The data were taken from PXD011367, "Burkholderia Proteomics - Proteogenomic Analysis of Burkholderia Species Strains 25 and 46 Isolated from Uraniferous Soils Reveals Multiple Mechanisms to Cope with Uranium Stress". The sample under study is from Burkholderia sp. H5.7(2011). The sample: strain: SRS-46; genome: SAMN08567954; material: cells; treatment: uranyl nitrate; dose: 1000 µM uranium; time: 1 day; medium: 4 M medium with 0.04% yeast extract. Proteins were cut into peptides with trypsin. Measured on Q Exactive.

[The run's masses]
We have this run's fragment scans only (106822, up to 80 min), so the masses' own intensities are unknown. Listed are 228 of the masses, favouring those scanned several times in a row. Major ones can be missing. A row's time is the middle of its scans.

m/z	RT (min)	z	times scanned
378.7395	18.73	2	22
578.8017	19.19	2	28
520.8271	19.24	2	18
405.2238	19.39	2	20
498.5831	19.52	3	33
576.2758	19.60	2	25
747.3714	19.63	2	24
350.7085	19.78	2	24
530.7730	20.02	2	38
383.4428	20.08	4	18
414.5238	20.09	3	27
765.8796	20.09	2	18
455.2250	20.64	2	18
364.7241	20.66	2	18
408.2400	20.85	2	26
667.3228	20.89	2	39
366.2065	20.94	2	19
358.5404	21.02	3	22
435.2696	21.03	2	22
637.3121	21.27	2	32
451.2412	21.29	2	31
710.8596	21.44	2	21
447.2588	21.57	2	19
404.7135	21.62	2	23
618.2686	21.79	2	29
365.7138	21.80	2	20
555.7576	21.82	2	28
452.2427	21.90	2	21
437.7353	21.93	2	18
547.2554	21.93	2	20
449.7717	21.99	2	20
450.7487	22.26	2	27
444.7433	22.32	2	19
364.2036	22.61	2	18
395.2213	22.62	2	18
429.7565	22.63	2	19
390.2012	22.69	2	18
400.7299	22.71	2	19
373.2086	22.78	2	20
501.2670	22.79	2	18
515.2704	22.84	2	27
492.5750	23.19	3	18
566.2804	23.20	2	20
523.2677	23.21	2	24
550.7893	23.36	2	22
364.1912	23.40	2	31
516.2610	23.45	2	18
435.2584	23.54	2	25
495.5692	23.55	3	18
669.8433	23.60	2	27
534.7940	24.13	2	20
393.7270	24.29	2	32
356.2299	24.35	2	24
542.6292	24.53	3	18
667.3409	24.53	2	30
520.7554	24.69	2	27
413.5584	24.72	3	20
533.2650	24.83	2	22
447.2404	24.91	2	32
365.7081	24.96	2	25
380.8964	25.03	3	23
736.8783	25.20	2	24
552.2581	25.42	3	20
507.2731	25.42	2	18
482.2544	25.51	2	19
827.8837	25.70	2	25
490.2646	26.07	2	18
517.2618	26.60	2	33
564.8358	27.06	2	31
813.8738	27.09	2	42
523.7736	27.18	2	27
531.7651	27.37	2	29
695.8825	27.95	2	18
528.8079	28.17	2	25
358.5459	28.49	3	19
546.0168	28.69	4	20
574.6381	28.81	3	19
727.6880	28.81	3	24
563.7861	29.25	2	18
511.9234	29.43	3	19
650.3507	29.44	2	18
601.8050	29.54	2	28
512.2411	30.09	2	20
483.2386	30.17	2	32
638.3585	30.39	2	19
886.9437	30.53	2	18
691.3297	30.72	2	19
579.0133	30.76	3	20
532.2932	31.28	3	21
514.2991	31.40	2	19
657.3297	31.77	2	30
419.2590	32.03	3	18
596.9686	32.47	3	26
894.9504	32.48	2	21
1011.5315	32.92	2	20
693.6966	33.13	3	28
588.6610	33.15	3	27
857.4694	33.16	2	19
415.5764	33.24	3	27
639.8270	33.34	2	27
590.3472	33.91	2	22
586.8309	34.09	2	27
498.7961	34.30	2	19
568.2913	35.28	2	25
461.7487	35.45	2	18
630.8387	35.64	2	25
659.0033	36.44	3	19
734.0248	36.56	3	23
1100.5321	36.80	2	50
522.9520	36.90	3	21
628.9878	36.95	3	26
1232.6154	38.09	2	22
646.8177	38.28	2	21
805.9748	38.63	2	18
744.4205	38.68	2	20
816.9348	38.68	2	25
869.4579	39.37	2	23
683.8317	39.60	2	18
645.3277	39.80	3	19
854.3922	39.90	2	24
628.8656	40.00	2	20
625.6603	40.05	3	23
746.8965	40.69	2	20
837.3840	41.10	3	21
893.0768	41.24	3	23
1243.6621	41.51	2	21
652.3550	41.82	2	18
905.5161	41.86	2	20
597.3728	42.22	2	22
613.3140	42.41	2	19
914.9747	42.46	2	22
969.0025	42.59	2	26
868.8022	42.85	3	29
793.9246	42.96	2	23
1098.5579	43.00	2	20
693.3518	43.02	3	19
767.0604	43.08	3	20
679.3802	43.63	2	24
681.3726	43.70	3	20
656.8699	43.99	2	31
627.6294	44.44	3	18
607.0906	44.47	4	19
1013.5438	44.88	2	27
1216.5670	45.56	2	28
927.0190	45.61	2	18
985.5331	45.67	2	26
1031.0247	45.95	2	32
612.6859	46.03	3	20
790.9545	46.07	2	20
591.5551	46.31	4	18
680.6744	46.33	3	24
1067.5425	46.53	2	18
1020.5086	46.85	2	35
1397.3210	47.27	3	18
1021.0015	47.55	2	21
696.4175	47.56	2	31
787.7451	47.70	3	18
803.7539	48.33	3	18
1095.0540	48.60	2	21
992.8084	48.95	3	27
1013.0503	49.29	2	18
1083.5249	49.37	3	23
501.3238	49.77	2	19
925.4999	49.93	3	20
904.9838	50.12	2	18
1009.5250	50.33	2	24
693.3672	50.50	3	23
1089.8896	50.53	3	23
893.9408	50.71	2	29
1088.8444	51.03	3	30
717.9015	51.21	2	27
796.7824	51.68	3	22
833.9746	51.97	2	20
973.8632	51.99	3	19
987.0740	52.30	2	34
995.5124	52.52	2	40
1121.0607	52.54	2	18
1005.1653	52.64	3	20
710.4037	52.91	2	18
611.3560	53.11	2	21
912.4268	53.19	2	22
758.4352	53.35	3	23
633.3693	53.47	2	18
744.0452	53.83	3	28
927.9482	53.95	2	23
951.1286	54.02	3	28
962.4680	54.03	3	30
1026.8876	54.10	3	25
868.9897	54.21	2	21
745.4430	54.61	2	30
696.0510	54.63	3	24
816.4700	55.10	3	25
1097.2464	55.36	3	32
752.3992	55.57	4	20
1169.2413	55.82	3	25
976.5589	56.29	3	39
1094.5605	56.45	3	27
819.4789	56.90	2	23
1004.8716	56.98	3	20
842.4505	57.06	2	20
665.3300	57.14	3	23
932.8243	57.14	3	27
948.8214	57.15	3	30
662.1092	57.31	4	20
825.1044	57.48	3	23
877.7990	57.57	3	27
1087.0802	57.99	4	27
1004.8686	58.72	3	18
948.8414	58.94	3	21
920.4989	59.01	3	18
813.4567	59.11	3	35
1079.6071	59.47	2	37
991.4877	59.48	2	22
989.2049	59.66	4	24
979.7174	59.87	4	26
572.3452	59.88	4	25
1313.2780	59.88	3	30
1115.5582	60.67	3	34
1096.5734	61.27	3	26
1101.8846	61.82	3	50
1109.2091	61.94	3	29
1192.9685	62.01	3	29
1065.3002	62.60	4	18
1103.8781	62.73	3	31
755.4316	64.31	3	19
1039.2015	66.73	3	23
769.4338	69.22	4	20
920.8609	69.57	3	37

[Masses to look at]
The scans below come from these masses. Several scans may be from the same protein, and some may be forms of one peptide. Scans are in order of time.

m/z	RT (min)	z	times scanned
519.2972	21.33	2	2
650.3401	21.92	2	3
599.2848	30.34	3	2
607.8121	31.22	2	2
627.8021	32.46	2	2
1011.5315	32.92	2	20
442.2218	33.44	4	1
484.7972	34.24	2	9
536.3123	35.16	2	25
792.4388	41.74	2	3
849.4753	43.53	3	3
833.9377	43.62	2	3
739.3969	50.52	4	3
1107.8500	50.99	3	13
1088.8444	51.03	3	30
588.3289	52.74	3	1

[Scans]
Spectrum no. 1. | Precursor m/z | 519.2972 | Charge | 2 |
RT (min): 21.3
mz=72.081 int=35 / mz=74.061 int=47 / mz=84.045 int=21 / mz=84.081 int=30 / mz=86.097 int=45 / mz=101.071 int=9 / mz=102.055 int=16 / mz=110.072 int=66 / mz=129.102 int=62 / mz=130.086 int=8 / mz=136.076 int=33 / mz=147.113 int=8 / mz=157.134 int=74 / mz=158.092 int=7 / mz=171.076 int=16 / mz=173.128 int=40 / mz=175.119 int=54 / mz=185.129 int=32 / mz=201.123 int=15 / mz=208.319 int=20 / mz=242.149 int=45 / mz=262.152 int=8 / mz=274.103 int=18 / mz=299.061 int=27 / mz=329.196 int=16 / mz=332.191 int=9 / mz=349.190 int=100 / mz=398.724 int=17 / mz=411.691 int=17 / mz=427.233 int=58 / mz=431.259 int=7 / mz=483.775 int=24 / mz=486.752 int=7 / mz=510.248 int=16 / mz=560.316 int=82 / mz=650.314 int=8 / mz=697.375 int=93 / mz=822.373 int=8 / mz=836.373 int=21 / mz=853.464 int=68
Assignment: AIGVHGQTVR
How sure: high, 99%
Competing matches: none in contention
Assigned peaks: 72.081 (Imm-V), 74.061 (Imm-T), 84.045 (Imm-Q-NH3), 86.097 (Imm-L/I), 101.071 (Imm-Q), 110.072 (Imm-H), 157.134 (a2), 158.092 (y1-NH3), 173.128 (internal TV-CO), 175.119 (y1), 185.129 (b2), 201.123 (internal TV), 242.149 (b3), 349.190 (y6^2+), 398.724 (y7^2+), 427.233 (y8^2+), 483.775 (y9^2+), 560.316 (y5), 697.375 (y6), 853.464 (y8)

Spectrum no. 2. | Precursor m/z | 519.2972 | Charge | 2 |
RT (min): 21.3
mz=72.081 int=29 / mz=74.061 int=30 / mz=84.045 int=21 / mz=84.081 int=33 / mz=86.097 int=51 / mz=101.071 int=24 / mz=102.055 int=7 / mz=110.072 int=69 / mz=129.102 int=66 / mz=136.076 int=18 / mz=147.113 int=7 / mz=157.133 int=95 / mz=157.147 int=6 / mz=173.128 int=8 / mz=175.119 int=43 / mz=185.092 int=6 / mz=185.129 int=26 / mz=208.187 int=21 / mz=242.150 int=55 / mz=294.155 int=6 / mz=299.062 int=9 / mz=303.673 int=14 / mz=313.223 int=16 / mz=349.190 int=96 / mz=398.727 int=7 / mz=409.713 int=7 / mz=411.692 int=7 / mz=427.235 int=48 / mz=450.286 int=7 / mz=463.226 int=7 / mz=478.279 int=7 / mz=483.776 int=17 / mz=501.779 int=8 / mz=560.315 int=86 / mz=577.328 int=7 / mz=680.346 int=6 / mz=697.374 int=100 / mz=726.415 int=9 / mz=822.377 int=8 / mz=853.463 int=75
Same precursor as scan 1 and at about the same time. The peaks in common include that scan's y1, y5, y6, y6^2+, y7^2+, y8, y8^2+ and y9^2+.
Assignment: AIGVHGQTVR
How sure: high, 99%
Competing matches: none in contention
Assigned peaks: 72.081 (Imm-V), 74.061 (Imm-T), 84.045 (Imm-Q-NH3), 86.097 (Imm-L/I), 101.071 (Imm-Q), 110.072 (Imm-H), 157.133 (a2), 175.119 (y1), 185.129 (b2), 242.150 (b3), 294.155 (internal GVH), 349.190 (y6^2+), 398.727 (y7^2+), 427.235 (y8^2+), 478.279 (b5), 483.776 (y9^2+), 560.315 (y5), 680.346 (y6-NH3), 697.374 (y6), 853.463 (y8)

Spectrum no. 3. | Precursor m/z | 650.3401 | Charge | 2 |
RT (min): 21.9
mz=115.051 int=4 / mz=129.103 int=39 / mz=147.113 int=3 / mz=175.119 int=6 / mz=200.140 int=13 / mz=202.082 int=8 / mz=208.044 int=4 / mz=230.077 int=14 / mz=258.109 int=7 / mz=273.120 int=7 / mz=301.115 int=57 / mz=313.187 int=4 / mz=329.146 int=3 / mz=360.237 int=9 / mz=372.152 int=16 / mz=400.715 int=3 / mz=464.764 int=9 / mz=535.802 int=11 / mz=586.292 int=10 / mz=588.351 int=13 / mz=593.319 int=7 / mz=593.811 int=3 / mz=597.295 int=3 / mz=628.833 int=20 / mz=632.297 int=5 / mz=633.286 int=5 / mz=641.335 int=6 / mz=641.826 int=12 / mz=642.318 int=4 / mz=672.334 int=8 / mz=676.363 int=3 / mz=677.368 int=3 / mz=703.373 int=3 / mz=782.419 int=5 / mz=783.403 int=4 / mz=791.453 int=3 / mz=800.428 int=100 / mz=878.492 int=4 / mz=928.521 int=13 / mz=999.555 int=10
Assignment: NDAAGGPTVEAVAK
How sure: very low, 30%
Competing matches: none in contention
Assigned peaks: 129.103 (y1-H2O), 147.113 (y1), 200.140 (y2-H2O), 202.082 (a2), 230.077 (b2), 258.109 (internal DAA), 273.120 (a3), 301.115 (b3), 372.152 (b4), 464.764 (y10^2+), 535.802 (y12^2+), 593.319 (y13^2+), 641.335 (parent-H2O^2+), 641.826 (parent-NH3^2+), 928.521 (y10), 999.555 (y11)

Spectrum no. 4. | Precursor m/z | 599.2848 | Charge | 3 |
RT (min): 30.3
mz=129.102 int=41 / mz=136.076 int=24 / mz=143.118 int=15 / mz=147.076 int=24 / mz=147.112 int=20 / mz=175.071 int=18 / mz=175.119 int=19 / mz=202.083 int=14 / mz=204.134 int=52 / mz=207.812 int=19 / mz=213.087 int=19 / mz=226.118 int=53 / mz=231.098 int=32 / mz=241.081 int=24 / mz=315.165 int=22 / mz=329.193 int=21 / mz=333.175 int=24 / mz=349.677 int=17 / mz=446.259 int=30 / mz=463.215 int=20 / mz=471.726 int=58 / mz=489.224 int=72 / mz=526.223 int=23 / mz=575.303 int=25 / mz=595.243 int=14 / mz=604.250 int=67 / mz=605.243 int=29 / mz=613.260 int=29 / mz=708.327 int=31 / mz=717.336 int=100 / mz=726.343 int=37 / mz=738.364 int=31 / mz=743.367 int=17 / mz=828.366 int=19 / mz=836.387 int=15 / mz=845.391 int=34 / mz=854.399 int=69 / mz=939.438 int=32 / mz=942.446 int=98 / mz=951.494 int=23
Assignment: no peptide assigned

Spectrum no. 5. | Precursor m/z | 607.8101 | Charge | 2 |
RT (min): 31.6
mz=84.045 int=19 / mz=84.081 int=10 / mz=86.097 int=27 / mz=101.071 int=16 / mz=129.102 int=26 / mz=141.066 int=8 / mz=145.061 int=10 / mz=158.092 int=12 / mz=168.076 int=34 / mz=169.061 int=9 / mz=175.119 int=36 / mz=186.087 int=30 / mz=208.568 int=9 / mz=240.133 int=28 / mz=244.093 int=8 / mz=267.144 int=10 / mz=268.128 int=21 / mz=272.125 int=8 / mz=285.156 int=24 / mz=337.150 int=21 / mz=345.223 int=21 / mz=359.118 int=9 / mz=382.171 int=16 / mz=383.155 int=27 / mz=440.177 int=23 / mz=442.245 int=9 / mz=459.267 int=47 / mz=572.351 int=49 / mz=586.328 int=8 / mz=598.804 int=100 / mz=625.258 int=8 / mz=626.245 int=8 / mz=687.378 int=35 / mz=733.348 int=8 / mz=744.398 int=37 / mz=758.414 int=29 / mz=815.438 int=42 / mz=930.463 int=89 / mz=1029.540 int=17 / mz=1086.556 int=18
Assignment: QGVDAD(cam)INGLR
How sure: medium, 70%
Competing matches: none in contention
Assigned peaks: 84.045 (Imm-Q-NH3), 86.097 (Imm-L/I), 101.071 (a1), 158.092 (a2), 168.076 (b2-H2O), 169.061 (b2-NH3), 175.119 (y1), 186.087 (b2), 244.093 (internal AD(cam)), 267.144 (b3-H2O), 268.128 (b3-NH3), 272.125 (internal GVD), 285.156 (b3), 345.223 (y3), 359.118 (internal DAD(cam)), 382.171 (b4-H2O), 383.155 (b4-NH3), 442.245 (y4-NH3), 459.267 (y4), 572.351 (y5), 598.804 (parent-H2O^2+), 625.258 (b6-H2O), 626.245 (b6-NH3), 744.398 (y6), 815.438 (y7), 930.463 (y8), 1029.540 (y9), 1086.556 (y10)

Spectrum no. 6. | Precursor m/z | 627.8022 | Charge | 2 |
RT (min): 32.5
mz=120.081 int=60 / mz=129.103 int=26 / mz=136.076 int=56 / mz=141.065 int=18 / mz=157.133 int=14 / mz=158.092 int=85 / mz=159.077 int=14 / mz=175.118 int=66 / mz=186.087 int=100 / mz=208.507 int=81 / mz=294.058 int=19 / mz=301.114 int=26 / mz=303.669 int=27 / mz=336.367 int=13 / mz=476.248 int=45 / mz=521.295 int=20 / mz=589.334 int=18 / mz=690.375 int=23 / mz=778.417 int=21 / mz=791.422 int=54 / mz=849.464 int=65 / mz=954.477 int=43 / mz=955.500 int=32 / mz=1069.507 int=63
Assignment: NADYTTIVSDR
How sure: high, 99%
Competing matches: none in contention
Assigned peaks: 136.076 (Imm-Y), 158.092 (a2), 175.118 (y1), 186.087 (b2), 301.114 (b3), 476.248 (y4), 589.334 (y5), 690.375 (y6), 791.422 (y7), 954.477 (y8), 1069.507 (y9)

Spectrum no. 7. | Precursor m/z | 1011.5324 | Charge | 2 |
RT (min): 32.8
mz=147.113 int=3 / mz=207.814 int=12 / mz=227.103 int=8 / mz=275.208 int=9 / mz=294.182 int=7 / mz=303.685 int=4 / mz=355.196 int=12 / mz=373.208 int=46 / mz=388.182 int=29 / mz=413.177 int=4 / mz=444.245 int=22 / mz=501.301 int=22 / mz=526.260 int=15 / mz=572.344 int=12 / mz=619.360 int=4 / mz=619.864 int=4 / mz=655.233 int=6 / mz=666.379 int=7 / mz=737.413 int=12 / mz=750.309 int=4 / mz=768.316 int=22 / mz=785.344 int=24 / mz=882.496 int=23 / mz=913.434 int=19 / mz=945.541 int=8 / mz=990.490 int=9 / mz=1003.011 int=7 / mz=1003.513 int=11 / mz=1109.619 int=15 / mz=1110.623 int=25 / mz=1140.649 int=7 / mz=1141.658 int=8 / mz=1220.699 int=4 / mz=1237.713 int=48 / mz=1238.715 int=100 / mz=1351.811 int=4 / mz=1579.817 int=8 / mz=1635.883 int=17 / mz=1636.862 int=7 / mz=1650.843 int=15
Assignment: none found

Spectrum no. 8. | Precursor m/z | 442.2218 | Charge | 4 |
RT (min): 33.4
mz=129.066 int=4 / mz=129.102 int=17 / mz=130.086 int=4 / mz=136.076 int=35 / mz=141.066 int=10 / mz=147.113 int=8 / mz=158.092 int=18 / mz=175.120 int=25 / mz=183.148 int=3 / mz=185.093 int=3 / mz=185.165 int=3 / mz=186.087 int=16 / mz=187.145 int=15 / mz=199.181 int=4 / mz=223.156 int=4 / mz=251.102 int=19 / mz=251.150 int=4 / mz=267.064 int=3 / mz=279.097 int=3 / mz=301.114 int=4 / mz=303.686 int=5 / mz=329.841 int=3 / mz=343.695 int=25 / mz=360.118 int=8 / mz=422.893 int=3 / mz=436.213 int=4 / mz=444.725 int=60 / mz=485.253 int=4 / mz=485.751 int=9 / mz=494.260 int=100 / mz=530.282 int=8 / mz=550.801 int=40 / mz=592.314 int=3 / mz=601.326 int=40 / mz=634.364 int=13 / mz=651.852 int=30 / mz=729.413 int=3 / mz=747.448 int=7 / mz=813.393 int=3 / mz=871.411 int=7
Compared with scan 6, this peptide measures about 511.27 Da heavier. Recurring here: scan 6's b2, b3 and y1.
Assignment: NADYTTIVSDRHFAR
How sure: high, 99%
Competing matches: none in contention
Assigned peaks: 136.076 (Imm-Y), 158.092 (a2), 175.120 (y1), 186.087 (b2), 251.102 (internal DY-CO), 279.097 (internal DY), 301.114 (b3), 329.841 (y8^3+), 343.695 (y5^2+), 436.213 (y7-NH3^2+), 444.725 (y7^2+), 485.253 (y8-H2O^2+), 485.751 (y8-NH3^2+), 494.260 (y8^2+), 530.282 (y4), 550.801 (y9^2+), 592.314 (y10-H2O^2+), 601.326 (y10^2+), 651.852 (y11^2+), 871.411 (y7-NH3)

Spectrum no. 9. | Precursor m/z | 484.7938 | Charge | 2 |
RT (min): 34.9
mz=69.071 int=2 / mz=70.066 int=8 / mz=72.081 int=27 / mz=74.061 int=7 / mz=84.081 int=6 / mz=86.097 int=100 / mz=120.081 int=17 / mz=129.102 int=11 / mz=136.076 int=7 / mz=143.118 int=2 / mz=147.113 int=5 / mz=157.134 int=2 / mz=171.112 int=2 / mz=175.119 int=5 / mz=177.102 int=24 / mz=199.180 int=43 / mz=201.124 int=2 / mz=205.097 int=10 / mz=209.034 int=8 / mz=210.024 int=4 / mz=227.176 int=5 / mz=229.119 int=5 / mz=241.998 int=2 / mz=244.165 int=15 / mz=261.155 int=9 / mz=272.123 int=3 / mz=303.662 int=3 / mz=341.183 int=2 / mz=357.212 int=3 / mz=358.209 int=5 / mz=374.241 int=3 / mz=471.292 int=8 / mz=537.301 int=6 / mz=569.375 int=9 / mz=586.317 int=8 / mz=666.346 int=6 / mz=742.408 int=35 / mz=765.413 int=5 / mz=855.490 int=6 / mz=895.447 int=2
Assignment: IIGVDINPK
How sure: high, 99%
Competing matches: none in contention
Assigned peaks: 70.066 (Imm-P), 72.081 (Imm-V), 84.081 (Imm-K-NH3), 86.097 (Imm-L/I), 129.102 (y1-H2O), 143.118 (internal IG-CO), 147.113 (y1), 171.112 (internal IG), 199.180 (a2), 201.124 (internal DI-CO), 227.176 (b2), 229.119 (internal DI), 244.165 (y2), 272.123 (internal GVD), 341.183 (y3-NH3), 358.209 (y3), 471.292 (y4), 586.317 (y5), 742.408 (y7), 855.490 (y8)
Further peaks fit a co-eluting peptide: GFVEYINK, 2+, precursor 485.26. Ions: 205.097 (b2), 261.155 (y2), 374.241 (y3), 537.301 (y4), 666.346 (y5), 765.413 (y6)

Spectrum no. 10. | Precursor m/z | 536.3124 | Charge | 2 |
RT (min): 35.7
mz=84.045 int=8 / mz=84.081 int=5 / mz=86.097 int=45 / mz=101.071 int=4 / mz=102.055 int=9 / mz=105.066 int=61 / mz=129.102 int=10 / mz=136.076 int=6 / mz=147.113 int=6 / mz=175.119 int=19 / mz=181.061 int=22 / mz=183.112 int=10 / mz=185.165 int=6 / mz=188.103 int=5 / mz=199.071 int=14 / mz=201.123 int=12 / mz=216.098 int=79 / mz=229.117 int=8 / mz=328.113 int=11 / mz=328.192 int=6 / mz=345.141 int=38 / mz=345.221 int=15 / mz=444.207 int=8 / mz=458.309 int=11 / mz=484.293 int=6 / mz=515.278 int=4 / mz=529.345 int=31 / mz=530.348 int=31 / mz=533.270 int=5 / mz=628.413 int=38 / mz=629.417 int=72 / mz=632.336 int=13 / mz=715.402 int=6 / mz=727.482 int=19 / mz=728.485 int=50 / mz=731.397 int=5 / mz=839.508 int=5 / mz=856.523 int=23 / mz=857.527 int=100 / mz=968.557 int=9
Assignment: unknown

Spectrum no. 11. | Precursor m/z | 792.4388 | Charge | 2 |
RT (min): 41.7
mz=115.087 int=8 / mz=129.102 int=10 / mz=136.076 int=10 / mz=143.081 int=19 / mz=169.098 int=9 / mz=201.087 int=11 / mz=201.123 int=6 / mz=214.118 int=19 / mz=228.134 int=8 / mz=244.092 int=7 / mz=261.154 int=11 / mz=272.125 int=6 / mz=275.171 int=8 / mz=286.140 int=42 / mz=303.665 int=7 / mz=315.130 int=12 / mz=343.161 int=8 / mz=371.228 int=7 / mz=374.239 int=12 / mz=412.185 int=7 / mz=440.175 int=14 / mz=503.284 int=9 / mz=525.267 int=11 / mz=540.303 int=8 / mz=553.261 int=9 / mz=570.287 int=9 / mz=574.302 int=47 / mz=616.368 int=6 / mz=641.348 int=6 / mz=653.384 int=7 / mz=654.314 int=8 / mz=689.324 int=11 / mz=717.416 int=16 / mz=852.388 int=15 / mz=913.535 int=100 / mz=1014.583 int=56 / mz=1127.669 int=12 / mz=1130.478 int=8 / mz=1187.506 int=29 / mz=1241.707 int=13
Assignment: AAAENLTPVTLELGGK
How sure: high, 99%
Competing matches: none in contention
Assigned peaks: 115.087 (a2), 129.102 (y1-H2O), 143.081 (b2), 201.087 (internal AE), 201.123 (internal VT), 214.118 (b3), 228.134 (internal NL), 244.092 (internal EN), 261.154 (y3), 272.125 (internal AAE), 315.130 (internal AEN), 343.161 (b4), 374.239 (y4), 440.175 (b5-NH3), 503.284 (y5), 540.303 (internal PVTLE), 553.261 (b6-NH3), 570.287 (b6), 616.368 (y6), 653.384 (internal PVTLEL), 654.314 (b7-NH3), 717.416 (y7), 913.535 (y9), 1014.583 (y10), 1127.669 (y11), 1241.707 (y12)

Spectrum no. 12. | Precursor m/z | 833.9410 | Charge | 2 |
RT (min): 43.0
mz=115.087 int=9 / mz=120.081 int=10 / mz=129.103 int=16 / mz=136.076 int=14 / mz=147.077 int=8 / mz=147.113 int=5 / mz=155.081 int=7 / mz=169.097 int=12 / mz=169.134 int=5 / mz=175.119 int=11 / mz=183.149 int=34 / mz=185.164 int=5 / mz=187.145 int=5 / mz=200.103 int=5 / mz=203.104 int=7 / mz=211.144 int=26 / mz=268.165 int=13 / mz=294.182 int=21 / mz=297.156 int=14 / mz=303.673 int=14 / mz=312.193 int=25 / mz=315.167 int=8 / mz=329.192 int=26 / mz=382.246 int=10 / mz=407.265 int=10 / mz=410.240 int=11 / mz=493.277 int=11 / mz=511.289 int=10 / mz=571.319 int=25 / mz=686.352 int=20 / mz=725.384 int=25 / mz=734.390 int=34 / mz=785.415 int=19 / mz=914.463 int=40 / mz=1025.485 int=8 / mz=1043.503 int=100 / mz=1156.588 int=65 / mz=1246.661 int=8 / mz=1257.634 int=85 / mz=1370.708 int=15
Assignment: AGAPLTIEEVDLEGPR
How sure: high, 99%
Competing matches: none in contention
Assigned peaks: 155.081 (internal GP), 169.097 (internal AP), 175.119 (y1), 183.149 (internal PL-CO), 200.103 (b3), 211.144 (internal PL), 294.182 (internal PLT-H2O), 297.156 (b4), 312.193 (internal PLT), 329.192 (y3), 382.246 (a5), 410.240 (b5), 493.277 (b6-H2O), 511.289 (b6), 571.319 (y5), 686.352 (y6), 725.384 (y13-H2O^2+), 734.390 (y13^2+), 785.415 (y7), 914.463 (y8), 1025.485 (y9-H2O), 1043.503 (y9), 1156.588 (y10), 1257.634 (y11), 1370.708 (y12)

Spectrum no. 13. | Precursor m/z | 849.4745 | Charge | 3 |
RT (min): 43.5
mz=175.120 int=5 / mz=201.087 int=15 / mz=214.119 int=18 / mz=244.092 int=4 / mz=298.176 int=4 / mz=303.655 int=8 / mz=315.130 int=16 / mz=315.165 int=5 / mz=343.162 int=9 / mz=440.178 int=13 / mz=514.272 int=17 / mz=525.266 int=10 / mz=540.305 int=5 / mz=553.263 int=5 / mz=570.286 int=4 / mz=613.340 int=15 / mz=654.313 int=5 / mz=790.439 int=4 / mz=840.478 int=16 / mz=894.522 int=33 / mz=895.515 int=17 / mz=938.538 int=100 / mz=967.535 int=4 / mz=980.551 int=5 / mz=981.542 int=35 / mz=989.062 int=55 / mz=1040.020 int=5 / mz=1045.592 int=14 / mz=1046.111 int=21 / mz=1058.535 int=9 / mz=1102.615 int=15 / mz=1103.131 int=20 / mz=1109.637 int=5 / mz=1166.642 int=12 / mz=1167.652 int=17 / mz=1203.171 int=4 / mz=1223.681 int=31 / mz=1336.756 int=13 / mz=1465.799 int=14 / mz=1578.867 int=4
Relative to scan 11, the neutral mass is about 962.54 Da heavier. The peaks in common include that scan's b3, b4 and b6. Shifted by that mass: scan 11's y3 to 1223.681 (y13 here), y4 to 1336.756 (y14 here), y5 to 1465.799 (y15 here).
Assignment: AAAENLTPVTLELGGKSPAIVGPNAR
How sure: high, 99%
Competing matches: none in contention
Assigned peaks: 175.120 (y1), 201.087 (internal AE), 214.119 (b3), 244.092 (internal EN), 298.176 (internal TPV), 315.130 (internal AEN), 315.165 (a4), 343.162 (b4), 440.178 (b5-NH3), 514.272 (y5), 540.305 (internal PVTLE), 553.263 (b6-NH3), 570.286 (b6), 613.340 (y6), 654.313 (b7-NH3), 840.478 (y17^2+), 894.522 (y9), 938.538 (y19^2+), 967.535 (b20^2+), 980.551 (y20-NH3^2+), 981.542 (y10), 989.062 (y20^2+), 1045.592 (b22^2+), 1102.615 (y22^2+), 1109.637 (y11), 1166.642 (y12), 1167.652 (y12 iso1), 1223.681 (y13), 1336.756 (y14), 1465.799 (y15), 1578.867 (y16)

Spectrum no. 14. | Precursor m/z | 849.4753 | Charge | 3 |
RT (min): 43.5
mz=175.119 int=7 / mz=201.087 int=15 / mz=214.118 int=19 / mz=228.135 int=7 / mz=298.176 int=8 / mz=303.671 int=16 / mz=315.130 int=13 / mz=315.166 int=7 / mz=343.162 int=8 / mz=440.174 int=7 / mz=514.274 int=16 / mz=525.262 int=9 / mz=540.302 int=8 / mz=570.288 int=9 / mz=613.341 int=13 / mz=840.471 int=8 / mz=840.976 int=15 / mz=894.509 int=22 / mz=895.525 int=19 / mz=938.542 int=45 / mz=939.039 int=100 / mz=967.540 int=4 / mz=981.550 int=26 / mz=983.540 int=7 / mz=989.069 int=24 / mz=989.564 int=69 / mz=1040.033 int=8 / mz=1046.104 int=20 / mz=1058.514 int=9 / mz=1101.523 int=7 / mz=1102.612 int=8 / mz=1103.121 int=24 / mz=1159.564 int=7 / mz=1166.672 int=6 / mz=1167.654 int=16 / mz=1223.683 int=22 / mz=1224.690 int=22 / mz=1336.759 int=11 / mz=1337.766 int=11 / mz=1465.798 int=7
The same precursor as scan 13 and at about the same time. Recurring here: that scan's y10, y13, y14, y15, y17^2+, y19^2+, y20^2+ and y22^2+.
Assignment: AAAENLTPVTLELGGKSPAIVGPNAR
How sure: high, 99%
Competing matches: none in contention
Assigned peaks: 175.119 (y1), 214.118 (b3), 228.135 (internal LGG), 298.176 (internal TPV), 315.130 (internal AEN), 315.166 (a4), 343.162 (b4), 440.174 (b5-NH3), 514.274 (y5), 540.302 (internal PVTLE), 570.288 (b6), 613.341 (y6), 840.471 (y17^2+), 840.976 (y17^2+ iso1), 894.509 (y9), 938.542 (y19^2+), 939.039 (y19^2+ iso1), 967.540 (b20^2+), 981.550 (y10), 989.069 (y20^2+), 1102.612 (y22^2+), 1166.672 (y12), 1223.683 (y13), 1224.690 (y13 iso1), 1336.759 (y14), 1337.766 (y14 iso1), 1465.798 (y15)

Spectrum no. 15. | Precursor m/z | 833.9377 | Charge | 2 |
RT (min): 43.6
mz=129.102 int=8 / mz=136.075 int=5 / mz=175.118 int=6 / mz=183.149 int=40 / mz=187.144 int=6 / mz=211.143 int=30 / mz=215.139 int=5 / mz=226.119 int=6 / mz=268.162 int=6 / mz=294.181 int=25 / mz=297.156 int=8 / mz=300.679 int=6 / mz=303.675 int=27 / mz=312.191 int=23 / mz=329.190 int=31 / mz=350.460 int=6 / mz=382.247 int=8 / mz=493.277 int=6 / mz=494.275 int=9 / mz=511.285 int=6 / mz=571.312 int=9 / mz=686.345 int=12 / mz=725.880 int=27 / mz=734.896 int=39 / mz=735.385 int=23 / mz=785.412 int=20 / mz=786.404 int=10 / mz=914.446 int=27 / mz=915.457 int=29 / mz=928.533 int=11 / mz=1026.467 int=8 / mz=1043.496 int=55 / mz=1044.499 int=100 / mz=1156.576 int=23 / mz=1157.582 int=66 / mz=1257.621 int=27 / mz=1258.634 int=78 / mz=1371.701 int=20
Same precursor as scan 12. Shared peaks include scan 12's y3, y5, y6, y7, y8, y9, y10 and y11.
Assignment: AGAPLTIEEVDLEGPR
How sure: high, 99%
Competing matches: none in contention
Assigned peaks: 175.118 (y1), 226.119 (internal GAP), 294.181 (internal PLT-H2O), 297.156 (b4), 312.191 (internal PLT), 329.190 (y3), 493.277 (b6-H2O), 511.285 (b6), 571.312 (y5), 686.345 (y6), 725.880 (y13-NH3^2+), 785.412 (y7), 914.446 (y8), 915.457 (y8 iso1), 1026.467 (y9-NH3), 1043.496 (y9), 1156.576 (y10), 1257.621 (y11)

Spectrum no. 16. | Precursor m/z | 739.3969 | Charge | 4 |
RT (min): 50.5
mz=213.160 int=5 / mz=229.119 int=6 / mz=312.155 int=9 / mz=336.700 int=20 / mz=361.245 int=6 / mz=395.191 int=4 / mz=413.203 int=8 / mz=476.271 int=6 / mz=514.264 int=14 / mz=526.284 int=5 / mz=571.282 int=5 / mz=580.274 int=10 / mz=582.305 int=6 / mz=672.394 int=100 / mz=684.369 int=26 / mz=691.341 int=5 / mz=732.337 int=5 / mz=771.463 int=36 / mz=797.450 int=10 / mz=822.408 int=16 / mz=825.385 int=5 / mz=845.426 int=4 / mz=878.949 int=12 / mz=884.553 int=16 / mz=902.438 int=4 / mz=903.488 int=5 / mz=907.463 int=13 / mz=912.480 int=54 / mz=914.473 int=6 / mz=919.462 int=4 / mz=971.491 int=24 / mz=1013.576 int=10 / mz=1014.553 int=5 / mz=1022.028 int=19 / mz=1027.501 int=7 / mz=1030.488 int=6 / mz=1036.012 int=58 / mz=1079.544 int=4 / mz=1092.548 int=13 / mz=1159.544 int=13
Assignment: ERLDGLLDPEGRYEIGQEIVPVDTLK
How sure: high, 99%
Competing matches: none in contention
Assigned peaks: 213.160 (internal IV), 229.119 (internal LD), 312.155 (internal PVD), 336.700 (y6^2+), 361.245 (y3), 413.203 (internal PVDT), 476.271 (y4), 514.264 (b4), 571.282 (b5), 672.394 (y6), 684.369 (b6), 732.337 (internal PEGRYE), 771.463 (y7), 797.450 (b7), 822.408 (b14^2+), 878.949 (b15^2+), 884.553 (y8), 907.463 (b16^2+), 912.480 (b8), 971.491 (b17^2+), 1013.576 (y9), 1022.028 (y18^2+), 1027.501 (b18-NH3^2+), 1036.012 (b18^2+), 1079.544 (y19^2+), 1092.548 (b19^2+)

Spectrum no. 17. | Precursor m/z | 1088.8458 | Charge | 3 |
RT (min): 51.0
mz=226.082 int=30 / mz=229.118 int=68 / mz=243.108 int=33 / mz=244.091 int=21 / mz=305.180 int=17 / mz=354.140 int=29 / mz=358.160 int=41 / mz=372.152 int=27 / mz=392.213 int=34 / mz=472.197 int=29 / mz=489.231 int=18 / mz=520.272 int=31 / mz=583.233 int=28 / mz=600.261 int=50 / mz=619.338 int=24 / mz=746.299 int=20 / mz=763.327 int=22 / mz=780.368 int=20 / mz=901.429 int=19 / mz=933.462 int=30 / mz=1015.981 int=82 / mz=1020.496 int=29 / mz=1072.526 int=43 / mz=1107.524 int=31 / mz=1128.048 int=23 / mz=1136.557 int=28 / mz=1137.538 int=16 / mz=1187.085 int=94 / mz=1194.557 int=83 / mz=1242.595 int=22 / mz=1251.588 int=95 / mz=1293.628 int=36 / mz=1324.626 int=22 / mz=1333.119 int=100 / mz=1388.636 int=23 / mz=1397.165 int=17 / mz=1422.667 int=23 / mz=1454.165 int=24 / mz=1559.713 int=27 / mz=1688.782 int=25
Assignment: DIENQYETQITQIEHEVSSSGQEVQSSAK
How sure: high, 99%
Competing matches: none in contention
Assigned peaks: 226.082 (internal EN-H2O), 229.118 (b2), 243.108 (internal NQ), 244.091 (internal EN), 305.180 (y3), 354.140 (internal ENQ-H2O), 358.160 (b3), 372.152 (internal ENQ), 392.213 (y4), 472.197 (b4), 520.272 (y5), 583.233 (b5-NH3), 600.261 (b5), 619.338 (y6), 746.299 (b6-NH3), 763.327 (b6), 780.368 (y15^2+), 901.429 (y17^2+), 933.462 (y9), 1015.981 (y19^2+), 1020.496 (y10), 1072.526 (y20^2+), 1107.524 (y11), 1128.048 (y21-NH3^2+), 1136.557 (y21^2+), 1187.085 (y22^2+), 1194.557 (y12), 1242.595 (y23-H2O^2+), 1251.588 (y23^2+), 1293.628 (y13), 1324.626 (y24-NH3^2+), 1333.119 (y24^2+), 1388.636 (y25-NH3^2+), 1397.165 (y25^2+), 1422.667 (y14), 1454.165 (y26^2+), 1559.713 (y15), 1688.782 (y16)

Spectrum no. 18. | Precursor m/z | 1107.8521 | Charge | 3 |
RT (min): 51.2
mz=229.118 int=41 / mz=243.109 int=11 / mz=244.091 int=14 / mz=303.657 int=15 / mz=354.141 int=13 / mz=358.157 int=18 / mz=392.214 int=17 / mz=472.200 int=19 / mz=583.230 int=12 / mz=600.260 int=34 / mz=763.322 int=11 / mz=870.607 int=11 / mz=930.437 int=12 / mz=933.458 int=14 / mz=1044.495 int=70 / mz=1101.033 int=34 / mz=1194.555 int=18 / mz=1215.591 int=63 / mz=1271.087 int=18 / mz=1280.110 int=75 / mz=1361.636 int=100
Assignment: DIENQYETQITQIEH(cam)EVSSSGQEVQSSAK
How sure: very low, 20%
Competing matches: DIENQYETQITQIE(cam)HEVSSSGQEVQSSAK (very low, 10%); DIENQYETQITQIEHE(cam)VSSSGQEVQSSAK (very low, 10%)
Assigned peaks for the first candidate: 229.118 (b2), 243.109 (internal NQ), 244.091 (internal EN), 358.157 (b3), 392.214 (y4), 472.200 (b4), 583.230 (b5-NH3), 600.260 (b5), 763.322 (b6), 933.458 (y9), 1044.495 (y19^2+), 1101.033 (y20^2+), 1194.555 (y12), 1215.591 (y22^2+), 1271.087 (y23-H2O^2+), 1280.110 (y23^2+), 1361.636 (y24^2+)

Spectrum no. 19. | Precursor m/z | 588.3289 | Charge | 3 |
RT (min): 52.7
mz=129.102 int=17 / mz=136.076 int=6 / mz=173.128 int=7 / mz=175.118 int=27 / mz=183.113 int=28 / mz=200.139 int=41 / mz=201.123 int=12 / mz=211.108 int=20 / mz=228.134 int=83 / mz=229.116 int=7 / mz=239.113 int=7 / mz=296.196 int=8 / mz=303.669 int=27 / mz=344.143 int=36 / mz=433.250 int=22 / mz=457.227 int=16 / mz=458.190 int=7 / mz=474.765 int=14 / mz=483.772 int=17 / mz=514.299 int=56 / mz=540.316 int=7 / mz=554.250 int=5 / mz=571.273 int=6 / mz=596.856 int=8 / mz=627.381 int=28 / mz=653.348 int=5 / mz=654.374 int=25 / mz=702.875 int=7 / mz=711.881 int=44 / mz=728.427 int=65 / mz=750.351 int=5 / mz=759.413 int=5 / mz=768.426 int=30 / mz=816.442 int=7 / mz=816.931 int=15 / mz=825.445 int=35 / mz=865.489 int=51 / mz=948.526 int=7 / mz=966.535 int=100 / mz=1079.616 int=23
Assignment: INIDDLITHTLPLER
How sure: high, 99%
Competing matches: none in contention
Assigned peaks: 175.118 (y1), 200.139 (a2), 201.123 (internal ID-CO), 211.108 (b2-NH3), 228.134 (b2), 229.116 (internal ID), 239.113 (internal TH), 344.143 (internal IDD), 433.250 (y7^2+), 457.227 (internal IDDL), 458.190 (internal NIDD), 474.765 (y8-H2O^2+), 483.772 (y8^2+), 514.299 (y4), 540.316 (y9^2+), 554.250 (b5-NH3), 571.273 (b5), 596.856 (y10^2+), 627.381 (y5), 654.374 (y11^2+), 702.875 (y12-H2O^2+), 711.881 (y12^2+), 728.427 (y6), 759.413 (y13-H2O^2+), 768.426 (y13^2+), 816.442 (y14-H2O^2+), 816.931 (y14-NH3^2+), 825.445 (y14^2+), 865.489 (y7), 948.526 (y8-H2O), 966.535 (y8), 1079.616 (y9)

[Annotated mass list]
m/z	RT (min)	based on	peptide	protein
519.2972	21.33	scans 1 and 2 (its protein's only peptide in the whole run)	AIGVHGQTVR	anmK (rests on one peptide)
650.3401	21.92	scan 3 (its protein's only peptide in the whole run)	NDAAGGPTVEAVAK (only a guess)	Efflux transporter outer membrane subunit (A0AAX2RTZ9), if the peptide is right (rests on one peptide)
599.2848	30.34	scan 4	no label	-
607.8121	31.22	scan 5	QGVDAD(cam)INGLR (uncertain)	KRT9 of Homo sapiens (or a close relative), a contaminant, if the peptide is right
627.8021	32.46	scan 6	NADYTTIVSDR	Aldehyde dehydrogenase (A0A1B4LER6)
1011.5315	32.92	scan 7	no label	-
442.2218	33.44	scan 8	NADYTTIVSDRHFAR	Aldehyde dehydrogenase (A0A1B4LER6)
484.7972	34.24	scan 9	IIGVDINPK	S-(hydroxymethyl)glutathione dehydrogenase (A0AA89CE99)
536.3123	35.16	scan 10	no label	-
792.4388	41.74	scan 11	AAAENLTPVTLELGGK	Aldehyde dehydrogenase (A0A1B4LER6)
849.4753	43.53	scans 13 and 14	AAAENLTPVTLELGGKSPAIVGPNAR	Aldehyde dehydrogenase (A0A1B4LER6)
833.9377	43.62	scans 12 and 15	AGAPLTIEEVDLEGPR	S-(hydroxymethyl)glutathione dehydrogenase (A0AA89CE99)
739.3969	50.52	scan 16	ERLDGLLDPEGRYEIGQEIVPVDTLK	accD
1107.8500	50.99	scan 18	DIENQYETQITQIEH(cam)EVSSSGQEVQSSAK (only a guess)	KRT9 of Homo sapiens (or a close relative), a contaminant, if the peptide is right
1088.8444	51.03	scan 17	DIENQYETQITQIEHEVSSSGQEVQSSAK	KRT9 of Homo sapiens (or a close relative), a contaminant
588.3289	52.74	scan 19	INIDDLITHTLPLER	S-(hydroxymethyl)glutathione dehydrogenase (A0AA89CE99)

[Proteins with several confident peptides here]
- Scans 6, 8, 11, 13 and 14: 4 peptides of Aldehyde dehydrogenase (WJ35_11805, A0A1B4LER6, Burkholderia ubonensis). These scans cover residues 215-240 and 294-308 of its 480 residues.
- Scans 9, 12, 15 and 19: 3 peptides of S-(hydroxymethyl)glutathione dehydrogenase (DM43_5426, A0AA89CE99, Burkholderia cepacia). These scans cover residues 11-26, 214-222 and 334-348 of its 368 residues.